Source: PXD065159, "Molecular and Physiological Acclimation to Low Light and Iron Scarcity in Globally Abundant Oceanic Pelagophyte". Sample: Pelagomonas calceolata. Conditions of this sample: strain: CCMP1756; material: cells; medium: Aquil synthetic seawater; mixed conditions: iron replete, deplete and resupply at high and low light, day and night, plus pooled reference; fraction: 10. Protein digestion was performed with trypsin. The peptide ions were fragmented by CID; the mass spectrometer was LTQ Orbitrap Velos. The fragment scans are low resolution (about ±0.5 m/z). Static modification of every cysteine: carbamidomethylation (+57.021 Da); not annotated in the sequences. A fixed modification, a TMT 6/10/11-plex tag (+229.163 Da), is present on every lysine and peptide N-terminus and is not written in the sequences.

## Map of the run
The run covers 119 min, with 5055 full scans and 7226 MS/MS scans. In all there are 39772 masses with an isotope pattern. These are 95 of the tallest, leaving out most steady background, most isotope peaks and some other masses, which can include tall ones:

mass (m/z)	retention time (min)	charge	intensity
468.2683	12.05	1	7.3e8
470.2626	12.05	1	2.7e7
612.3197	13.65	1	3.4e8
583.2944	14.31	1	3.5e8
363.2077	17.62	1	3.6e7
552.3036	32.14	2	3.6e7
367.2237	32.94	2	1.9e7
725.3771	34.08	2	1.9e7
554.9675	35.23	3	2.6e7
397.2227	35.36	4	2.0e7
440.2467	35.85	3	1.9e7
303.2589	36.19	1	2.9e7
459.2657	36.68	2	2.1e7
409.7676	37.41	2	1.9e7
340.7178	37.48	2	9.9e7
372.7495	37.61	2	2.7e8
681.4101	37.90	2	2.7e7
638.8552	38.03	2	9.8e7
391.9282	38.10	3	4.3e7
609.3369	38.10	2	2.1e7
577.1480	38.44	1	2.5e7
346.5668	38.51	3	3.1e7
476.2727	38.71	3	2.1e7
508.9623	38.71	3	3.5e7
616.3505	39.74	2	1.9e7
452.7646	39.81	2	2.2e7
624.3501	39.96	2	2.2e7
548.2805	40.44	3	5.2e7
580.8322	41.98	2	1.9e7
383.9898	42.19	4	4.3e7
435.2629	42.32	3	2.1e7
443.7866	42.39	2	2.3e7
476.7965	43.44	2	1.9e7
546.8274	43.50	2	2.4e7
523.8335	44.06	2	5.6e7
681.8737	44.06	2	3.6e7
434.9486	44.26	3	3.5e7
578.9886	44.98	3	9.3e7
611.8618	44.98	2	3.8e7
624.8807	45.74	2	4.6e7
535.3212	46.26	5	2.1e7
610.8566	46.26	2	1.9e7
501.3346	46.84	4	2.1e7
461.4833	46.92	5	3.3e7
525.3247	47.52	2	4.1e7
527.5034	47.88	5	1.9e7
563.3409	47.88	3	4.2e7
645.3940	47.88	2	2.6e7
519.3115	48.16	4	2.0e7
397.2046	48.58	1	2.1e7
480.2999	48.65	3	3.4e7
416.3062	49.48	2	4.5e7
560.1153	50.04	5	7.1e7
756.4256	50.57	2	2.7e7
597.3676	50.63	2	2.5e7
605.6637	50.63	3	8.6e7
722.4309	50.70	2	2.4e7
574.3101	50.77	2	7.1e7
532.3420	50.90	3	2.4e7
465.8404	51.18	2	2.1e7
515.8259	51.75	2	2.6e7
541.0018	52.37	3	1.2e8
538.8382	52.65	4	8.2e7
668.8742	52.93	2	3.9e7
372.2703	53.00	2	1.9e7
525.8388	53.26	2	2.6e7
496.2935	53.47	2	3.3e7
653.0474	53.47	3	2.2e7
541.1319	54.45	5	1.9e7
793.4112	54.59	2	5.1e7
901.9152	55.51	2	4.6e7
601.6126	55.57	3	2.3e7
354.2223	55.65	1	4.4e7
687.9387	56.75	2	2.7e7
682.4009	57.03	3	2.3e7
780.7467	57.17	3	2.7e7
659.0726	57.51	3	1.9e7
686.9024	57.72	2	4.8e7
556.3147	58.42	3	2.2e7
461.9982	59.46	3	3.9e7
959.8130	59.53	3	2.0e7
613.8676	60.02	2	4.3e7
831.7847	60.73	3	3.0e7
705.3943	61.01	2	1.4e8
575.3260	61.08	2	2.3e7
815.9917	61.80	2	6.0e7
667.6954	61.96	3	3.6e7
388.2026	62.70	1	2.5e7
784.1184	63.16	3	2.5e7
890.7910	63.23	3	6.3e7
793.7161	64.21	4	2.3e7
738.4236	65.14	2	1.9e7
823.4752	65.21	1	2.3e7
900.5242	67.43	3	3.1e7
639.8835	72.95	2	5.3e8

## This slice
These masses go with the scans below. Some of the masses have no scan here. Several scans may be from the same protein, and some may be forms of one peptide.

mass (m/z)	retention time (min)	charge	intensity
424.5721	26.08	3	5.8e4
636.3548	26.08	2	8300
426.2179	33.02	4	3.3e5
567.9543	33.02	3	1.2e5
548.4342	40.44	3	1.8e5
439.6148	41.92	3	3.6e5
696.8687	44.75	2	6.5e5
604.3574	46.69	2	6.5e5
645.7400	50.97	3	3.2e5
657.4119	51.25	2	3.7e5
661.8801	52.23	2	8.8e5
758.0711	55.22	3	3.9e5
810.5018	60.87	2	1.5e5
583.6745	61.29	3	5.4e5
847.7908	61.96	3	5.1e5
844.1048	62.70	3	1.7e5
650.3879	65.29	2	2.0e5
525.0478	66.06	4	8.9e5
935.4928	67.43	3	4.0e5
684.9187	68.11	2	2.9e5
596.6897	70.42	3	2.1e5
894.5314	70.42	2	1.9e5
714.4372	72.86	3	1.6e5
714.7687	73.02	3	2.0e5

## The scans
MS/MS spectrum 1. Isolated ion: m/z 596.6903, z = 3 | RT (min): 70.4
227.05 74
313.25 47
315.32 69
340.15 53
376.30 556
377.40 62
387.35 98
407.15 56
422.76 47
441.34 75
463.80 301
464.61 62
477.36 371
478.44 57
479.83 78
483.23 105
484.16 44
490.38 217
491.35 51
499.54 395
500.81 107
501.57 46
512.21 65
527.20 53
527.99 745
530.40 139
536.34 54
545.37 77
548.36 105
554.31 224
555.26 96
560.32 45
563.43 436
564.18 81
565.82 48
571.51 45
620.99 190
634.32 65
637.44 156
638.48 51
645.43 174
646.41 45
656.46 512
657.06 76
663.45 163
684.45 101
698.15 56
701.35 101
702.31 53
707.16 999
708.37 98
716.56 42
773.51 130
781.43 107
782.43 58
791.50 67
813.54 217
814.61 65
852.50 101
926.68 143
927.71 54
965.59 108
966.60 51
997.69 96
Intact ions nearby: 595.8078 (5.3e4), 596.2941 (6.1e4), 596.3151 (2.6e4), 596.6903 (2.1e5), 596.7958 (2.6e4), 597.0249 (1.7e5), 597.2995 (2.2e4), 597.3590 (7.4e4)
Matches: {"DLLIEIAGADATK": "99%"}
Protein: GUN4-like domain-containing protein (PECAL_2P19340, A0A8J2WUJ4)
Marked peaks: b12^2 (707.16), b8^2 (527.99), y1 (376.30), b11^2 (656.46), b9^2 (563.43), b7^2 (499.54), y2 (477.36), b6^2 (463.80), b5 (813.54), b7-H2O^2 (490.38), b10^2 (620.99), y4-H2O (645.43), y4 (663.45), b6 (926.68), y3-H2O (530.40), y6-H2O (773.51), y3 (548.36), b4 (684.45), y6-H2O^2 (387.35), b7 (997.69), y6 (791.50), b5+i (814.61), y1+i (377.40), y2+i (478.44), b6+i (927.71), b3 (571.51)

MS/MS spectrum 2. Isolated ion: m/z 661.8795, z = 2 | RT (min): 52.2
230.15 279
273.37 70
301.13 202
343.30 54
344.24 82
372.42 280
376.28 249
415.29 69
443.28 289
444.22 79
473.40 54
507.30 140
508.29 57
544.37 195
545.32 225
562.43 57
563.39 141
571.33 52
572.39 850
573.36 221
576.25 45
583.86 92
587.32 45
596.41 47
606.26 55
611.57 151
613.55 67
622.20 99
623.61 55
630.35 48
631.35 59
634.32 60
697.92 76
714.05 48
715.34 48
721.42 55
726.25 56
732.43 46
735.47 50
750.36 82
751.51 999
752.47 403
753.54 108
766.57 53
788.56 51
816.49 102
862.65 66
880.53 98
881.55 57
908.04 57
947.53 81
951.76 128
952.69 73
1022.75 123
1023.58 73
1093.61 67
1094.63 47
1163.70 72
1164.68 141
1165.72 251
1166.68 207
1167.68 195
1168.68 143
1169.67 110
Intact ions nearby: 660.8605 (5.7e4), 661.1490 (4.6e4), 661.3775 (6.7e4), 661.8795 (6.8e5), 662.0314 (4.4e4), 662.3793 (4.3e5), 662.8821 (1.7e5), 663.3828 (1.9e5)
Matches: {"AAAEPFMK": "99%"}
Protein: ABM domain-containing protein (PCAL00307_LOCUS7846, A0A7S3ZSL6)
Marked peaks: y4 (751.51), b4 (572.39), y4+i (752.47), b3 (443.28), b2 (372.42), y1 (376.28), b4+i (573.36), b1 (301.13), a4 (544.37), y2 (507.30), y6 (951.76), y7 (1022.75), b6 (816.49), y5 (880.53), a2 (344.24), b7 (947.53), b3+i (444.22), y6+i (952.69), y7+i (1023.58), a1 (273.37), a3 (415.29), y5-H2O (862.65), y2+i (508.29), y5+i (881.55), a6 (788.56)

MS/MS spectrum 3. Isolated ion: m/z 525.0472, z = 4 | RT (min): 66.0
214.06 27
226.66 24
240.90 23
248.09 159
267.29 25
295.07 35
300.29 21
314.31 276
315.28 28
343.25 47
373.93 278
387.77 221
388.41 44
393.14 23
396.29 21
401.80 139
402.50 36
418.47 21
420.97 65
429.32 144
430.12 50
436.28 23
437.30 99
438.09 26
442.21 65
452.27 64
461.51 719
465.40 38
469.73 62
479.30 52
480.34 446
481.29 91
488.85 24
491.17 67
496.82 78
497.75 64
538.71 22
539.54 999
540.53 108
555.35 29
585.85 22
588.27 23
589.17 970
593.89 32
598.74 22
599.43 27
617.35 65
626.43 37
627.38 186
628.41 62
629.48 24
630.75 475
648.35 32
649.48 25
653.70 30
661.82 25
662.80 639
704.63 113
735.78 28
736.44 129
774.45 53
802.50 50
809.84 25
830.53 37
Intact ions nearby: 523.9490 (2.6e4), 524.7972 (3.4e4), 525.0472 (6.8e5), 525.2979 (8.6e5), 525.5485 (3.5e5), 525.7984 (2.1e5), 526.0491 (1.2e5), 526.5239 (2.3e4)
Matches: unassigned

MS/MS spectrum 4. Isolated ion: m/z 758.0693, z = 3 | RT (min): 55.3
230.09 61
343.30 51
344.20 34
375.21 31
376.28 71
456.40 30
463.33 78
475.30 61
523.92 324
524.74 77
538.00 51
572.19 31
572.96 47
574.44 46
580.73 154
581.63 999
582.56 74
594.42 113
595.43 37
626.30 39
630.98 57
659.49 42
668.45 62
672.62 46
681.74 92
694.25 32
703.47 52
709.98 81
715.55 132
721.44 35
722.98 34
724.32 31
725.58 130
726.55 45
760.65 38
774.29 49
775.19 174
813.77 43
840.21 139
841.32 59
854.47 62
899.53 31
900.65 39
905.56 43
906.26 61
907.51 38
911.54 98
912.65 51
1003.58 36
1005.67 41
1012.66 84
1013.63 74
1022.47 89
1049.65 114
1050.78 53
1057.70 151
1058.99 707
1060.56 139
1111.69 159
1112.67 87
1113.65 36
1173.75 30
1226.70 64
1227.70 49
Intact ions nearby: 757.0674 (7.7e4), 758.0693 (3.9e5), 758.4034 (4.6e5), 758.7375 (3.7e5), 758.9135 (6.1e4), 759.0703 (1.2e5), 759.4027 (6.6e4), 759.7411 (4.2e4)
Matches: {"NMVKDDVTGEMMSK": "99%"}
Protein: Lysine--tRNA ligase (PCAL00307_LOCUS8590, A0A7S3ZT54)
Marked peaks: b6^2 (581.63), b5^2 (523.92), y8 (1111.69), b11^2 (840.21), y4 (725.58), y3 (594.42), y6 (911.54), b8^2 (681.74), y8+i (1112.67), y7 (1012.66), b9^2 (709.98), y2 (463.33), y1 (376.28), y9 (1226.70), y5 (854.47), b2 (475.30), b7^2 (630.98), y6+i (912.65), y9+i (1227.70), b3 (574.44), y4+i (726.55), b12^2 (905.56), y3+i (595.43), y12^2 (899.53)

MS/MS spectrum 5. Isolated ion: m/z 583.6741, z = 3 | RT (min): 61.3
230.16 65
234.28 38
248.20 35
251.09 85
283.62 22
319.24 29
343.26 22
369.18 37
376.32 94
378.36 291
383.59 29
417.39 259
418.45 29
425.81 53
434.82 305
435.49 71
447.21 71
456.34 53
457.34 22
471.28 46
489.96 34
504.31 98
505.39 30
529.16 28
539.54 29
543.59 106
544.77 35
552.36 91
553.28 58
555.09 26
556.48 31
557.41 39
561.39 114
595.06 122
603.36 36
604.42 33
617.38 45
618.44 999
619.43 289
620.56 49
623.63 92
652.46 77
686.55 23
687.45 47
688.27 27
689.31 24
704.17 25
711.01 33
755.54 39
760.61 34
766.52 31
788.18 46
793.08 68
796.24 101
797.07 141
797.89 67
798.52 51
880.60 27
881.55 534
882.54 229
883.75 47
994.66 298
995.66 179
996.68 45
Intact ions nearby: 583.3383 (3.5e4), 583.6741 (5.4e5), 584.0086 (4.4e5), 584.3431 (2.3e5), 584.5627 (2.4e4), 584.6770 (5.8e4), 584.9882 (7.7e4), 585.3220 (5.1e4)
Matches: {"LIFYDLHGGGAK": "99%"}
Protein: Lysine--tRNA ligase (PCAL00307_LOCUS8590, A0A7S3ZT54)
Marked peaks: y5 (618.44), b5 (881.55), y7^2 (434.82), b6 (994.66), y6^2 (378.36), y5+i (619.43), b5+i (882.54), b6+i (995.66), b8^2 (595.06), y4 (561.39), y3 (504.31), y1 (376.32), b9^2 (623.63), b2 (456.34), b11^2 (687.45), y6 (755.54), b3 (603.36), b4 (766.52), y3+i (505.39), b2+i (457.34), b1 (343.26)

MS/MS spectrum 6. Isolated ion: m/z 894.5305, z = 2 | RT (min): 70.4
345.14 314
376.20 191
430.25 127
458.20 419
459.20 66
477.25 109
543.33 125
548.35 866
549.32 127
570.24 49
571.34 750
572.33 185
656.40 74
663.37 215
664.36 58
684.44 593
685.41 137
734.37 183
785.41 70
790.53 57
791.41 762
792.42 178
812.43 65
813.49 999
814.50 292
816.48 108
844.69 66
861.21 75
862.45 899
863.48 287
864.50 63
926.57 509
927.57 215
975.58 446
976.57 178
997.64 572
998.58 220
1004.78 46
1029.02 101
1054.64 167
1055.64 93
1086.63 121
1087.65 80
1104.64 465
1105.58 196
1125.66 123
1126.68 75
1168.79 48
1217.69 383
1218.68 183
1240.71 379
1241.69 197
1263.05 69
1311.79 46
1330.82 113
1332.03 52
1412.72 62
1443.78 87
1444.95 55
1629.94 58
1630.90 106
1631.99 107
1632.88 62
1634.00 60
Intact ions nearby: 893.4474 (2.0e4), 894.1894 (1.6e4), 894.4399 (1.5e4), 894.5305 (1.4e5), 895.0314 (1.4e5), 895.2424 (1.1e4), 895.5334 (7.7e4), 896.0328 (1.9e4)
The same neutral mass as scan 1, in a different charge state and at about the same time. The peaks in common include scan 1's b5, b6, b7, y1, y2, y3, y4 and y6.
Matches: {"DLLIEIAGADATK": "99%"}
Protein: GUN4-like domain-containing protein (PECAL_2P19340, A0A8J2WUJ4)
Marked peaks: b5 (813.49), y7 (862.45), y3 (548.35), y6 (791.41), b3 (571.34), b4 (684.44), b7 (997.64), b6 (926.57), y9 (1104.64), y8 (975.58), b2 (458.20), y10 (1217.69), b10 (1240.71), b1 (345.14), b5+i (814.50), y7+i (863.48), b7+i (998.58), b6+i (927.57), y4 (663.37), b10+i (1241.69), y9+i (1105.58), y1 (376.20), b3+i (572.33), y10+i (1218.68), y5 (734.37), y8+i (976.57), y6+i (792.42), b8 (1054.64), b4+i (685.41), a2 (430.25), y3+i (549.32), a3 (543.33), b9 (1125.66), y9-H2O (1086.63), y11 (1330.82), y2 (477.25), b8+i (1055.64), y12 (1443.78), b9+i (1126.68), a4 (656.40), a5 (785.41), b2+i (459.20), b12 (1412.72), y4+i (664.36), y12+i (1444.95), b11 (1311.79)

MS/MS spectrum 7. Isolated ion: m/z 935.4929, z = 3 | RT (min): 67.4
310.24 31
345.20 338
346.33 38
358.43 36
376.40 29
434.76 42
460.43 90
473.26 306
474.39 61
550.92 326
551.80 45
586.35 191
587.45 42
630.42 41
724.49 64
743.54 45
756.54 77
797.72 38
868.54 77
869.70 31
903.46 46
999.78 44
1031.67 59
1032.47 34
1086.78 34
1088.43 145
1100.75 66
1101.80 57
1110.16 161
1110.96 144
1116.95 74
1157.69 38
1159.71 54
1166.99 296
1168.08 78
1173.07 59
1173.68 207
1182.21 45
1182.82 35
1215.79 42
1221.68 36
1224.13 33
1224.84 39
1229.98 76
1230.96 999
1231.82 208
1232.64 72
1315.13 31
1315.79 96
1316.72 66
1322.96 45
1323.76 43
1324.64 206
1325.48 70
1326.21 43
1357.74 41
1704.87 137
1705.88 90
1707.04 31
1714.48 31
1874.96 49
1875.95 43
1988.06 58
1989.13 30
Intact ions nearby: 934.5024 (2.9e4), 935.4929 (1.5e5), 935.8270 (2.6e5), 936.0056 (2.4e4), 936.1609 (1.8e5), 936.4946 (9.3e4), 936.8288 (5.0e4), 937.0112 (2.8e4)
Matches: {"QDLPNAMSAAEMTDKLGLN(deam)GLR": "98%"}
Protein: ADP-ribosylation factor (PCAL00307_LOCUS13837, A0A6S8VS66)
Marked peaks: b19^2 (1230.96), y3 (345.20), y8^2 (550.92), b2 (473.26), y20^2 (1166.99), b3 (586.35), y19^2 (1110.16), b16^2 (1088.43), b14 (1704.87), b21^2 (1315.79), b14+i (1705.88), y4 (460.43), b6 (868.54), y8 (1100.75), y11^2 (724.49), b2+i (474.39), b15^2 (1031.67), b18^2 (1173.07), y8+i (1101.80), y15^2 (903.46), y7 (743.54), b3+i (587.45), y9 (1215.79), b11 (1357.74), y6 (630.42), b19-H2O^2 (1221.68), y21^2 (1224.13), b6+i (869.70)

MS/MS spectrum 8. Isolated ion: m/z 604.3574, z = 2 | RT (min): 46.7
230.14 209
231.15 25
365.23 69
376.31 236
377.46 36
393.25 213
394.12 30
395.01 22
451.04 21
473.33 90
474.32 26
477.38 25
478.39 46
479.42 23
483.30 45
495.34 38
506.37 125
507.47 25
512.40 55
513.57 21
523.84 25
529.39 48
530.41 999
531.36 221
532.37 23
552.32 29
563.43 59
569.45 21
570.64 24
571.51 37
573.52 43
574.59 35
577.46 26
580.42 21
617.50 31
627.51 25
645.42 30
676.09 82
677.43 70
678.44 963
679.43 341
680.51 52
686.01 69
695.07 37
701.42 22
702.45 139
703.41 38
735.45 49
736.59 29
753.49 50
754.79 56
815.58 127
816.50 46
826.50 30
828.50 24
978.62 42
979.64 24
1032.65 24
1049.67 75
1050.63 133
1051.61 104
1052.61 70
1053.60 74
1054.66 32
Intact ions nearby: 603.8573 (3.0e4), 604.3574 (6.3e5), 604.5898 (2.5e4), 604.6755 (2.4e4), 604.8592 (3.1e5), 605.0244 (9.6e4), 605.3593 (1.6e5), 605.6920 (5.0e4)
Matches: {"YLGDGPK": "99%"}
Protein: AAA+ ATPase domain-containing protein (PCAL00307_LOCUS10460, A0A6S8UPQ4)
Marked peaks: y3 (530.41), b4 (678.44), b4+i (679.43), y1 (376.31), y3+i (531.36), b1 (393.25), y5 (702.45), y6 (815.58), b2 (506.37), y2 (473.33), a1 (365.23), b3 (563.43), y3-H2O (512.40), b5 (735.45), y6+i (816.50), a2 (478.39), y5+i (703.41), y1+i (377.46), y4 (645.42), b1+i (394.12), b5+i (736.59), y2+i (474.32), b2+i (507.47), y4-H2O (627.51), y3-H2O+i (513.57)

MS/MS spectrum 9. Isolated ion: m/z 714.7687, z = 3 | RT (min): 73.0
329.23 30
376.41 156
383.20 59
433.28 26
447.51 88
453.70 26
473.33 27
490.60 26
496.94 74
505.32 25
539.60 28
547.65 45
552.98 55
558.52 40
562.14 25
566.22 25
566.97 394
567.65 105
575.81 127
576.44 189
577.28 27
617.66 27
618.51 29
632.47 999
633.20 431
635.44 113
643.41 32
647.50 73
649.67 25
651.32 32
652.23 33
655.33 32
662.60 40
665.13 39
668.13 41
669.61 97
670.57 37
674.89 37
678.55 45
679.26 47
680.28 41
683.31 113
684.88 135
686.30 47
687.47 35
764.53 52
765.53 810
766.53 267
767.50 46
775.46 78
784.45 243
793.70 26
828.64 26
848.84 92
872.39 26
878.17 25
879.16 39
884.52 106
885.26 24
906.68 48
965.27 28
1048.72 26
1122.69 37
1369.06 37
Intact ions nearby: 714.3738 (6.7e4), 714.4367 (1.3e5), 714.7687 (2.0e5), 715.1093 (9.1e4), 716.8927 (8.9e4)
Matches: {"VPGSVPLITGLIPEYK isolated at M+1": "99%"}
Protein: Plastid light harvesting protein (PECAL_6P09510, A0A8J2X4R3)
Marked peaks: y4 (765.53), y1 (376.41), y8^2 or b10^2 (575.81), b5 (669.61), b9^2 (547.65), b5+i (670.57), b1 (329.23), y7 (1048.72)

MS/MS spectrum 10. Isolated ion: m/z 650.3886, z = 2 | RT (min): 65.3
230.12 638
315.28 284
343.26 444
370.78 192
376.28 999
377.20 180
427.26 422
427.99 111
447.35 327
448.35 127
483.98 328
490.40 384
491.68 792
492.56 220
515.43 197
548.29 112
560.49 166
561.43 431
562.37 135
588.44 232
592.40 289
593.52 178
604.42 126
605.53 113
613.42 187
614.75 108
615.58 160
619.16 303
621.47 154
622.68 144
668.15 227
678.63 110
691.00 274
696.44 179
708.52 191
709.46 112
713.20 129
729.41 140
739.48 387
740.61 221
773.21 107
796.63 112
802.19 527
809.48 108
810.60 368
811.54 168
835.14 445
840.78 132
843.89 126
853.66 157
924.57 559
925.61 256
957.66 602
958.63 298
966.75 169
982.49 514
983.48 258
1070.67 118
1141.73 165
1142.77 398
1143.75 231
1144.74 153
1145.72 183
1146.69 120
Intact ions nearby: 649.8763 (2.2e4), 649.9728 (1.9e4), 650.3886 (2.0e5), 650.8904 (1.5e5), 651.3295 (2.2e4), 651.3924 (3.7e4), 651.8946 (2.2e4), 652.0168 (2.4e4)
Matches: {"IFAFTDK": "99%"}
Protein: Uncharacterized protein (PECAL_3P25280, A0A8J2SSZ1)
Marked peaks: y1 (376.28), y6 (957.66), b6 (924.57), b1 (343.26), b3 (561.43), y4 (739.48), b2 (490.40), y5 (810.60), y6+i (958.63), y3 (592.40), a1 (315.28), b6+i (925.61), y4+i (740.61), b4 (708.52), y1+i (377.20), y5+i (811.54), b3+i (562.37), b4+i (709.46), b5 (809.48)

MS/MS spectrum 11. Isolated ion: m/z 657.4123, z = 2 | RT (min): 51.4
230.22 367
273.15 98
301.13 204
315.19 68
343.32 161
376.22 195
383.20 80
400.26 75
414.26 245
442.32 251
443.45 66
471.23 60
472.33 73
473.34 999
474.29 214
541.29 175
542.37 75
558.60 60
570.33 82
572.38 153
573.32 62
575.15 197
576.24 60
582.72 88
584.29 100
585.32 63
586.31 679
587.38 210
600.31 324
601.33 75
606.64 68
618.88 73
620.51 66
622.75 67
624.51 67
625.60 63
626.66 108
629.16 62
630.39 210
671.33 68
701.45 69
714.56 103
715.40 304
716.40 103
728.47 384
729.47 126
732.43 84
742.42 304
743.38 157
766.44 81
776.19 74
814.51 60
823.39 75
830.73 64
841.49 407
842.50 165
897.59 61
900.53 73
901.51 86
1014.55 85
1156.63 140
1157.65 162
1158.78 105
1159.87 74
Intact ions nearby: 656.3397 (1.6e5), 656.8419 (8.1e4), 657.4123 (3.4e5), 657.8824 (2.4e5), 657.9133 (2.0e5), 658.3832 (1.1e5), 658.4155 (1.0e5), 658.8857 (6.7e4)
Matches: {"ALGDGVVPK": "99%"}
Protein: TOG domain-containing protein (PCAL00307_LOCUS22264, A0A7S4EEA8)
Marked peaks: y2 (473.34), b4 (586.31), b7 (841.49), y5 (728.47), b6 (742.42), b2 (414.26), y2+i (474.29), b4+i (587.38), b1 (301.13), y1 (376.22), b7+i (842.50), b6+i (743.38), y3 (572.38), y5+i (729.47), a1 (273.15), b7-H2O (823.39), y7 (900.53), y4 (671.33), y3+i (573.32), b3 (471.23)

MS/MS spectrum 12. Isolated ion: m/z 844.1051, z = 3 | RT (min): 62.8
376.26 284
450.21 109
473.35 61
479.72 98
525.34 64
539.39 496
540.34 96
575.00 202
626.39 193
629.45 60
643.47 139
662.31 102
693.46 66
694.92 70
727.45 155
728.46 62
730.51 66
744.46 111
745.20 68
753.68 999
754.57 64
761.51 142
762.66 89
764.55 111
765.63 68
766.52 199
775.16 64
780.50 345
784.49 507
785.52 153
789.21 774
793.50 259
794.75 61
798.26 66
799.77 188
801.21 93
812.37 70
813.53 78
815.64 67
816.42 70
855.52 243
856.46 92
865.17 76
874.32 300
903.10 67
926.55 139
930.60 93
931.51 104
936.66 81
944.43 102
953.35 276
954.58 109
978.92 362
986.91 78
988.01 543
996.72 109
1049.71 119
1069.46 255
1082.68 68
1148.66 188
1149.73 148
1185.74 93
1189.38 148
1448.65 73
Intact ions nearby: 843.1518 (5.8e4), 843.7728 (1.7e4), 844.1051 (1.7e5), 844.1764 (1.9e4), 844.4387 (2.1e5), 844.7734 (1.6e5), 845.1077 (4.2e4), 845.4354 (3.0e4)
Matches: {"VVDAFGCAVDGQGAVAGTSYK": "99%"}
Protein: ATPase F1/V1/A1 complex alpha/beta subunit nucleotide-binding domain-containing protein (PECAL_1P30970, A0A8J2WYC1)
Marked peaks: b13^2 (753.68), b14^2 (789.21), y5 (784.49), y2 (539.39), b16^2 (874.32), y1 (376.26), b18^2 (953.35), y6 (855.52), b9^2 (575.00), y5-H2O (766.52), y3 (626.39), b9 (1148.66), y4 (727.45), y5+i (785.52), b9+i (1149.73), b5 (761.51), b8 (1049.71), b13-H2O^2 or b5-NH3 (744.46), y7 (954.58), b19^2 (996.72), y2+i (540.34), y6+i (856.46), b5+i (762.66), y7-H2O (936.66), b16-H2O^2 (865.17), b12 (1448.65), y9 (1082.68), y4+i (728.46)

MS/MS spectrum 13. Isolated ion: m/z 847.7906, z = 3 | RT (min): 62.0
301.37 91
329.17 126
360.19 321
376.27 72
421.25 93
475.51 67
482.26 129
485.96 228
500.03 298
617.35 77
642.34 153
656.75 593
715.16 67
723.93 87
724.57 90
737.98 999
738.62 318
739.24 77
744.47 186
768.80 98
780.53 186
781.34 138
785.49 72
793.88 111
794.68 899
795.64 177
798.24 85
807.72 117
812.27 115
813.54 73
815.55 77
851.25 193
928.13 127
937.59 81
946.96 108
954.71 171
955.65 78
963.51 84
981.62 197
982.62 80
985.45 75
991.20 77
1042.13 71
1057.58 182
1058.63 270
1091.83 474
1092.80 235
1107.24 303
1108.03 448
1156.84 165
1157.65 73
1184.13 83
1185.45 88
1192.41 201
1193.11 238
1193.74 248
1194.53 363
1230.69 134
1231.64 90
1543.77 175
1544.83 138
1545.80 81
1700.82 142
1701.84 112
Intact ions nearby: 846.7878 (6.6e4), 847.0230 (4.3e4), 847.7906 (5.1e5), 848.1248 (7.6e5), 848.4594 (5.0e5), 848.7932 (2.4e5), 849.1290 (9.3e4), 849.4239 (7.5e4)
Matches: {"VVGGGGRGEPSEYILPGLVDANR": "99%"}
Protein: Uncharacterized protein (PECAL_1P24160, A0A8J2WXU8)
Marked peaks: b13^2 (737.98), b14^2 (794.68), b12^2 (656.75), b20^2 (1091.83), y3 (360.19), y22^2 (1107.24), b9^2 (500.03), b9-NH3 (981.62), b15^2 (851.25), y7 (744.47), y21^2 (1057.58), y14 (1543.77), y9 (954.71), b15 (1700.82), y14+i (1544.83), y11 (1230.69), b17^2 (928.13), b1 (329.17), b15+i (1701.84), y8^2 (421.25), a1 (301.37), y11+i (1231.64), y13^2 (723.93), b22^2 (1184.13), y9-NH3 (937.59), b9-NH3+i (982.62), y9+i (955.65), b14-H2O^2 (785.49), y4 (475.51), y13-H2O^2 (715.16)

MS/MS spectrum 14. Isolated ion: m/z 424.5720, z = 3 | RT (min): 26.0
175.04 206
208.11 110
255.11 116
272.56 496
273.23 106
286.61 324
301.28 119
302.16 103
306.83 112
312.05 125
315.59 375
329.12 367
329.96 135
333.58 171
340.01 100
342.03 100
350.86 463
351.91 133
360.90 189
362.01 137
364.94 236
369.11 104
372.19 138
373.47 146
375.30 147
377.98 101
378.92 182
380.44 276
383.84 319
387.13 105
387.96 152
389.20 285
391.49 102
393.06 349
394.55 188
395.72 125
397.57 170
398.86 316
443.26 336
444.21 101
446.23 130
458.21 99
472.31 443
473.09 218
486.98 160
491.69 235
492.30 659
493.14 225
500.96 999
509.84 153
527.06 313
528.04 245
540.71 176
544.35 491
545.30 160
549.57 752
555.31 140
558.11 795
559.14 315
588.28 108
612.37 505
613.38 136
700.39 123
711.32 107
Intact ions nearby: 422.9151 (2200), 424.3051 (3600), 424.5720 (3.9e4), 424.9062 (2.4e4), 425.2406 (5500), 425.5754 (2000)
Matches: {"RGEGVTNGPR": "99%"}
Protein: Bud22 domain-containing protein (PECAL_3P11490, A0A8J2SFQ0)
Marked peaks: b8^2 (500.96), b9^2 (549.57), y5^2 (272.56), y5 or a3 (544.35), y7^2 (350.86), b7^2 (472.31), y3 (329.12), y4 (443.26), b3^2 (286.61), b5^2 (364.94), y1 (175.04), y7 (700.39), y4+i (444.21)

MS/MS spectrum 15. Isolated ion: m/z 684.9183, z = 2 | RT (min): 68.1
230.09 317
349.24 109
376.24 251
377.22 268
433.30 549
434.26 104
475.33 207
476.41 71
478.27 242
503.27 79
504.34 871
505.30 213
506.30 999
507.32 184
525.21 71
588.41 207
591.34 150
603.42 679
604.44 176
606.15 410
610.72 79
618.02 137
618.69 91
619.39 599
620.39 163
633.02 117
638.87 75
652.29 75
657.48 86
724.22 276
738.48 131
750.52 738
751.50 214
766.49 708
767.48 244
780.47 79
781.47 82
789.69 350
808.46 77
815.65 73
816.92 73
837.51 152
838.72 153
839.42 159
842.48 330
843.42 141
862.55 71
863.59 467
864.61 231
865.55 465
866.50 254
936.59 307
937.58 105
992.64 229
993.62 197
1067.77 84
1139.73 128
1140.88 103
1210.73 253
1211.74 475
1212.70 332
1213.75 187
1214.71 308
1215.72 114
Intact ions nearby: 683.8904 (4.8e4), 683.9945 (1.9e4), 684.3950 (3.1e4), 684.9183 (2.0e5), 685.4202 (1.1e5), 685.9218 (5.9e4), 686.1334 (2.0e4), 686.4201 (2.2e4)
Matches: {"FELFVAGK": "99%"}
Protein: Lysine--tRNA ligase (PCAL00307_LOCUS8590, A0A7S3ZT54)
Marked peaks: b2 (506.30), y3 (504.34), y5 (750.52), b4 (766.49), y4 (603.42), b3 (619.39), y2 (433.30), y6 (863.59), b5 (865.55), b6 (936.59), b1 (377.22), b5+i (866.50), y1 (376.24), b4+i (767.48), a2 (478.27), y6+i (864.61), y7 (992.64), y5+i (751.50), y3+i (505.30), b7 (993.62), b2+i (507.32), y4+i (604.44), b3+i (620.39), a5 (837.51), a3 (591.34), a4 (738.48), a1 (349.24), b6+i (937.58), y2+i (434.26)

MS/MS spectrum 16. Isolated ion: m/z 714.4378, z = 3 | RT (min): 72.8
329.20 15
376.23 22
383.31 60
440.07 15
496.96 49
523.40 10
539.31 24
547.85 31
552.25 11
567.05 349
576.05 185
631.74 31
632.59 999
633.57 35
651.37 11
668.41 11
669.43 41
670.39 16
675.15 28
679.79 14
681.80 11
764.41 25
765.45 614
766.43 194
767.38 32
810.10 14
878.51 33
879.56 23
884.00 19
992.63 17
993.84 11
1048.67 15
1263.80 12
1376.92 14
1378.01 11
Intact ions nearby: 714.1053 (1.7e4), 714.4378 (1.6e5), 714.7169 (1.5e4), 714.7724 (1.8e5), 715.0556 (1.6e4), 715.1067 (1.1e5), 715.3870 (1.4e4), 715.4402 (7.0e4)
Matches: {"VPGSVPLITGLIPEYK": "99%"}
Protein: Plastid light harvesting protein (PECAL_6P09510, A0A8J2X4R3)
Marked peaks: b11^2 (632.59), y4 (765.45), b10-H2O^2 (567.05), b10^2 (576.05), y4^2 (383.31), b8^2 (496.96), b5 (669.43), y5 (878.51), y9^2 (631.74), y2 (539.31), b7 (879.56), y1 (376.23), b8 (992.63), b5+i (670.39), b1 (329.20), y7 (1048.67), b12 (1376.92), b11 (1263.80), y3 (668.41), b12+i (1378.01)

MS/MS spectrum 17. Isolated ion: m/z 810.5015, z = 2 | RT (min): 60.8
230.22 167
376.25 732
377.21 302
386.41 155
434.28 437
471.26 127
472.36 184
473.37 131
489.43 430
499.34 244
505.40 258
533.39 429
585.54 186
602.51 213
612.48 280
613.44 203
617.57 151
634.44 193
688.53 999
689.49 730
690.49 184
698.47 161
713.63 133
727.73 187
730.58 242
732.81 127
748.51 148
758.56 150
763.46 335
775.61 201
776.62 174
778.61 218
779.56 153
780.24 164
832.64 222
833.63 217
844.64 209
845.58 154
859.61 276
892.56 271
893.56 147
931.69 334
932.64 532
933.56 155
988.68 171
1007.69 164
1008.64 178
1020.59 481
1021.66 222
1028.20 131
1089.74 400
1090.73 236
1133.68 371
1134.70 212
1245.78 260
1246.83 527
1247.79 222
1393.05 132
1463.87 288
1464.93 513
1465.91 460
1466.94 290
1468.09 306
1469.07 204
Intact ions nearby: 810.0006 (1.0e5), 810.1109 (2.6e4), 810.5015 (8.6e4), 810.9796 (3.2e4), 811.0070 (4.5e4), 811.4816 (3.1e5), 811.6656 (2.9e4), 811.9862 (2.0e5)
Matches: {"GVILYGVPGTGK isolated at M+1": "99%"}
Protein: AAA+ ATPase domain-containing protein (PCAL00307_LOCUS10460, A0A6S8UPQ4)
Marked peaks: y5 (688.53), y1 (376.25), b7 (931.69), b4 (612.48), b3 (499.34), b6 (832.64), y7 (844.64), b5 (775.61), y8 (1007.69), b2 (386.41), y10^2 (617.57), a3 (471.26)

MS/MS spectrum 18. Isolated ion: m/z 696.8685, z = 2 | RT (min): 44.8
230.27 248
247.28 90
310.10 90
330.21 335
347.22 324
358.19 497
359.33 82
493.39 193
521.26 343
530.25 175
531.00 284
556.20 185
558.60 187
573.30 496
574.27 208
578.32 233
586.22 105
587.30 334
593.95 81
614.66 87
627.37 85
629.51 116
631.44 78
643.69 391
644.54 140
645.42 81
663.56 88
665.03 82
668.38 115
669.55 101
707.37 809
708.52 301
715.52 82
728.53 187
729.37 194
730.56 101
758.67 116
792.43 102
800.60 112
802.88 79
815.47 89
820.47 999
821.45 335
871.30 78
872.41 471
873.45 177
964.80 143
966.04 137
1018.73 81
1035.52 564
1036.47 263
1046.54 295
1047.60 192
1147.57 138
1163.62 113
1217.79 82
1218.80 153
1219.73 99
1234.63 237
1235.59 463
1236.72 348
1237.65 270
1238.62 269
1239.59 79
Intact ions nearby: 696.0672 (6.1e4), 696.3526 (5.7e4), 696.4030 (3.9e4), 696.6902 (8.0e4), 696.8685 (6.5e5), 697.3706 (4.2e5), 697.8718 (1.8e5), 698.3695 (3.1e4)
Matches: {"QYGELPETAR": "99%"}
Protein: Eukaryotic translation initiation factor 4C (PECAL_2P01640, A0A8J2WG83)
Marked peaks: b5 (820.47), b4 (707.37), y9 (1035.52), b1 (358.19), y5 (573.30), y8 (872.41), b2 (521.26), b5+i (821.45), a1 (330.21), y3 (347.22), b4+i (708.52), b7 (1046.54), y9+i (1036.47), b3 (578.32), y5+i (574.27), a2 (493.39), b7+i (1047.60), y8+i (873.45), b8 (1147.57), y6-H2O (668.38), a5 (792.43), y7 (815.47), b1+i (359.33)

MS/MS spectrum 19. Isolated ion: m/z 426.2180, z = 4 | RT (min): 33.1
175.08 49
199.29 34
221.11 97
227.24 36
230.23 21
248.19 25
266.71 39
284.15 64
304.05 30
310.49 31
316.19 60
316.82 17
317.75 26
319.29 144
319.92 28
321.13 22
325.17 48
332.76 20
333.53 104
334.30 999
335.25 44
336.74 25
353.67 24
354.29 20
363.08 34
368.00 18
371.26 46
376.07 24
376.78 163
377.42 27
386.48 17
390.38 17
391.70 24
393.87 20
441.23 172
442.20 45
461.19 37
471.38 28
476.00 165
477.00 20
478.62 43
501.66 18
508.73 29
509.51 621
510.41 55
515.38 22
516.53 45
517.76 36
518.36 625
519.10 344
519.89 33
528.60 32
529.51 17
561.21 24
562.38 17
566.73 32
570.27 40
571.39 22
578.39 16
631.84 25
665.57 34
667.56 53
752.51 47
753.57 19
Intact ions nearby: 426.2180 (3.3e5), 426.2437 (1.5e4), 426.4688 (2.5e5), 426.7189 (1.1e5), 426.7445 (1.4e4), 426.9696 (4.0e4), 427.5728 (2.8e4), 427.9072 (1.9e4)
Matches: {"LQGHSPADPEHER": "99%"}
Protein: Transketolase-like pyrimidine-binding domain-containing protein (PECAL_5P15160, A0A8J2SP68)
Marked peaks: y5^2 (334.30), b8^2 (518.36), b8-H2O^2 (509.51), y9^2 (519.10), y3 (441.23), y8^2 (476.00), b5^2 (376.78), b4^2 (333.53), y3^2 (221.11), y1 (175.08), b5 (752.51), y3+i (442.20), y4 (570.27), b2 (471.38), y6^2 (391.70), b5+i (753.57)

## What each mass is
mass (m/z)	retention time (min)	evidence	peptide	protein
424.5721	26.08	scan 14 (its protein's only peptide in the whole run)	RGEGVTNGPR	Bud22 domain-containing protein (A0A8J2SFQ0) (rests on one peptide)
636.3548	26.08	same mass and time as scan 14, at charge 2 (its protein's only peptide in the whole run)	RGEGVTNGPR	Bud22 domain-containing protein (A0A8J2SFQ0) (rests on one peptide)
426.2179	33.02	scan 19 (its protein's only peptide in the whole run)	LQGHSPADPEHER	Transketolase-like pyrimidine-binding domain-containing protein (A0A8J2SP68) (rests on one peptide)
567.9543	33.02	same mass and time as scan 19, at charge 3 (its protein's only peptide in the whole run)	LQGHSPADPEHER	Transketolase-like pyrimidine-binding domain-containing protein (A0A8J2SP68) (rests on one peptide)
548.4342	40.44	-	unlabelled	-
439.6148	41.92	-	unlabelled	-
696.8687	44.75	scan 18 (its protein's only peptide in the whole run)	QYGELPETAR	Eukaryotic translation initiation factor 4C (A0A8J2WG83) (rests on one peptide)
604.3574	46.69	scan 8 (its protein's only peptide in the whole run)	YLGDGPK	AAA+ ATPase domain-containing protein (A0A6S8UPQ4) (rests on one peptide)
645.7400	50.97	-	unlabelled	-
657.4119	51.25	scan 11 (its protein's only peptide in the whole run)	ALGDGVVPK	TOG domain-containing protein (A0A7S4EEA8) (rests on one peptide)
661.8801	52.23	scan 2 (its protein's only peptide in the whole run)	AAAEPFMK	ABM domain-containing protein (A0A7S3ZSL6) (rests on one peptide)
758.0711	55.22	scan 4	NMVKDDVTGEMMSK	Lysine--tRNA ligase (A0A7S3ZT54)
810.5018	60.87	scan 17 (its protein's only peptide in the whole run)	GVILYGVPGTGK isolated at M+1	AAA+ ATPase domain-containing protein (A0A6S8UPQ4) (rests on one peptide)
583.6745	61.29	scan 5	LIFYDLHGGGAK	Lysine--tRNA ligase (A0A7S3ZT54)
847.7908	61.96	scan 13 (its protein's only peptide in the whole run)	VVGGGGRGEPSEYILPGLVDANR	Uncharacterized protein (A0A8J2WXU8) (rests on one peptide)
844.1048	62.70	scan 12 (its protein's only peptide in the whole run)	VVDAFGCAVDGQGAVAGTSYK	ATPase F1/V1/A1 complex alpha/beta subunit nucleotide-binding domain-containing protein (A0A8J2WYC1) (rests on one peptide)
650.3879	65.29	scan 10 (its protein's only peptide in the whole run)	IFAFTDK	Uncharacterized protein (A0A8J2SSZ1) (rests on one peptide)
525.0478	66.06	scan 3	unlabelled	-
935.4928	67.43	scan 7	QDLPNAMSAAEMTDKLGLN(deam)GLR	ADP-ribosylation factor (A0A6S8VS66)
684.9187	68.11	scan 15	FELFVAGK	Lysine--tRNA ligase (A0A7S3ZT54)
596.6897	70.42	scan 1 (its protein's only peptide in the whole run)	DLLIEIAGADATK	GUN4-like domain-containing protein (A0A8J2WUJ4) (rests on one peptide)
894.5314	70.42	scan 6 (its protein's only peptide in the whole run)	DLLIEIAGADATK	GUN4-like domain-containing protein (A0A8J2WUJ4) (rests on one peptide)
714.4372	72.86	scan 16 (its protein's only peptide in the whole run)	VPGSVPLITGLIPEYK	Plastid light harvesting protein (A0A8J2X4R3) (rests on one peptide)
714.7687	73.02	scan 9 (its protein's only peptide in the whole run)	VPGSVPLITGLIPEYK isolated at M+1	Plastid light harvesting protein (A0A8J2X4R3) (rests on one peptide)

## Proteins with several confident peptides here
- Scans 4, 5 and 15: 3 peptides of Lysine--tRNA ligase (PCAL00307_LOCUS8590, A0A7S3ZT54). These scans cover residues 7-20, 142-153 and 494-501 of its 619 residues.
- Scans 8 and 17: 2 peptides of AAA+ ATPase domain-containing protein (PCAL00307_LOCUS10460, A0A6S8UPQ4). These scans cover residues 228-239 and 266-272 of its 447 residues.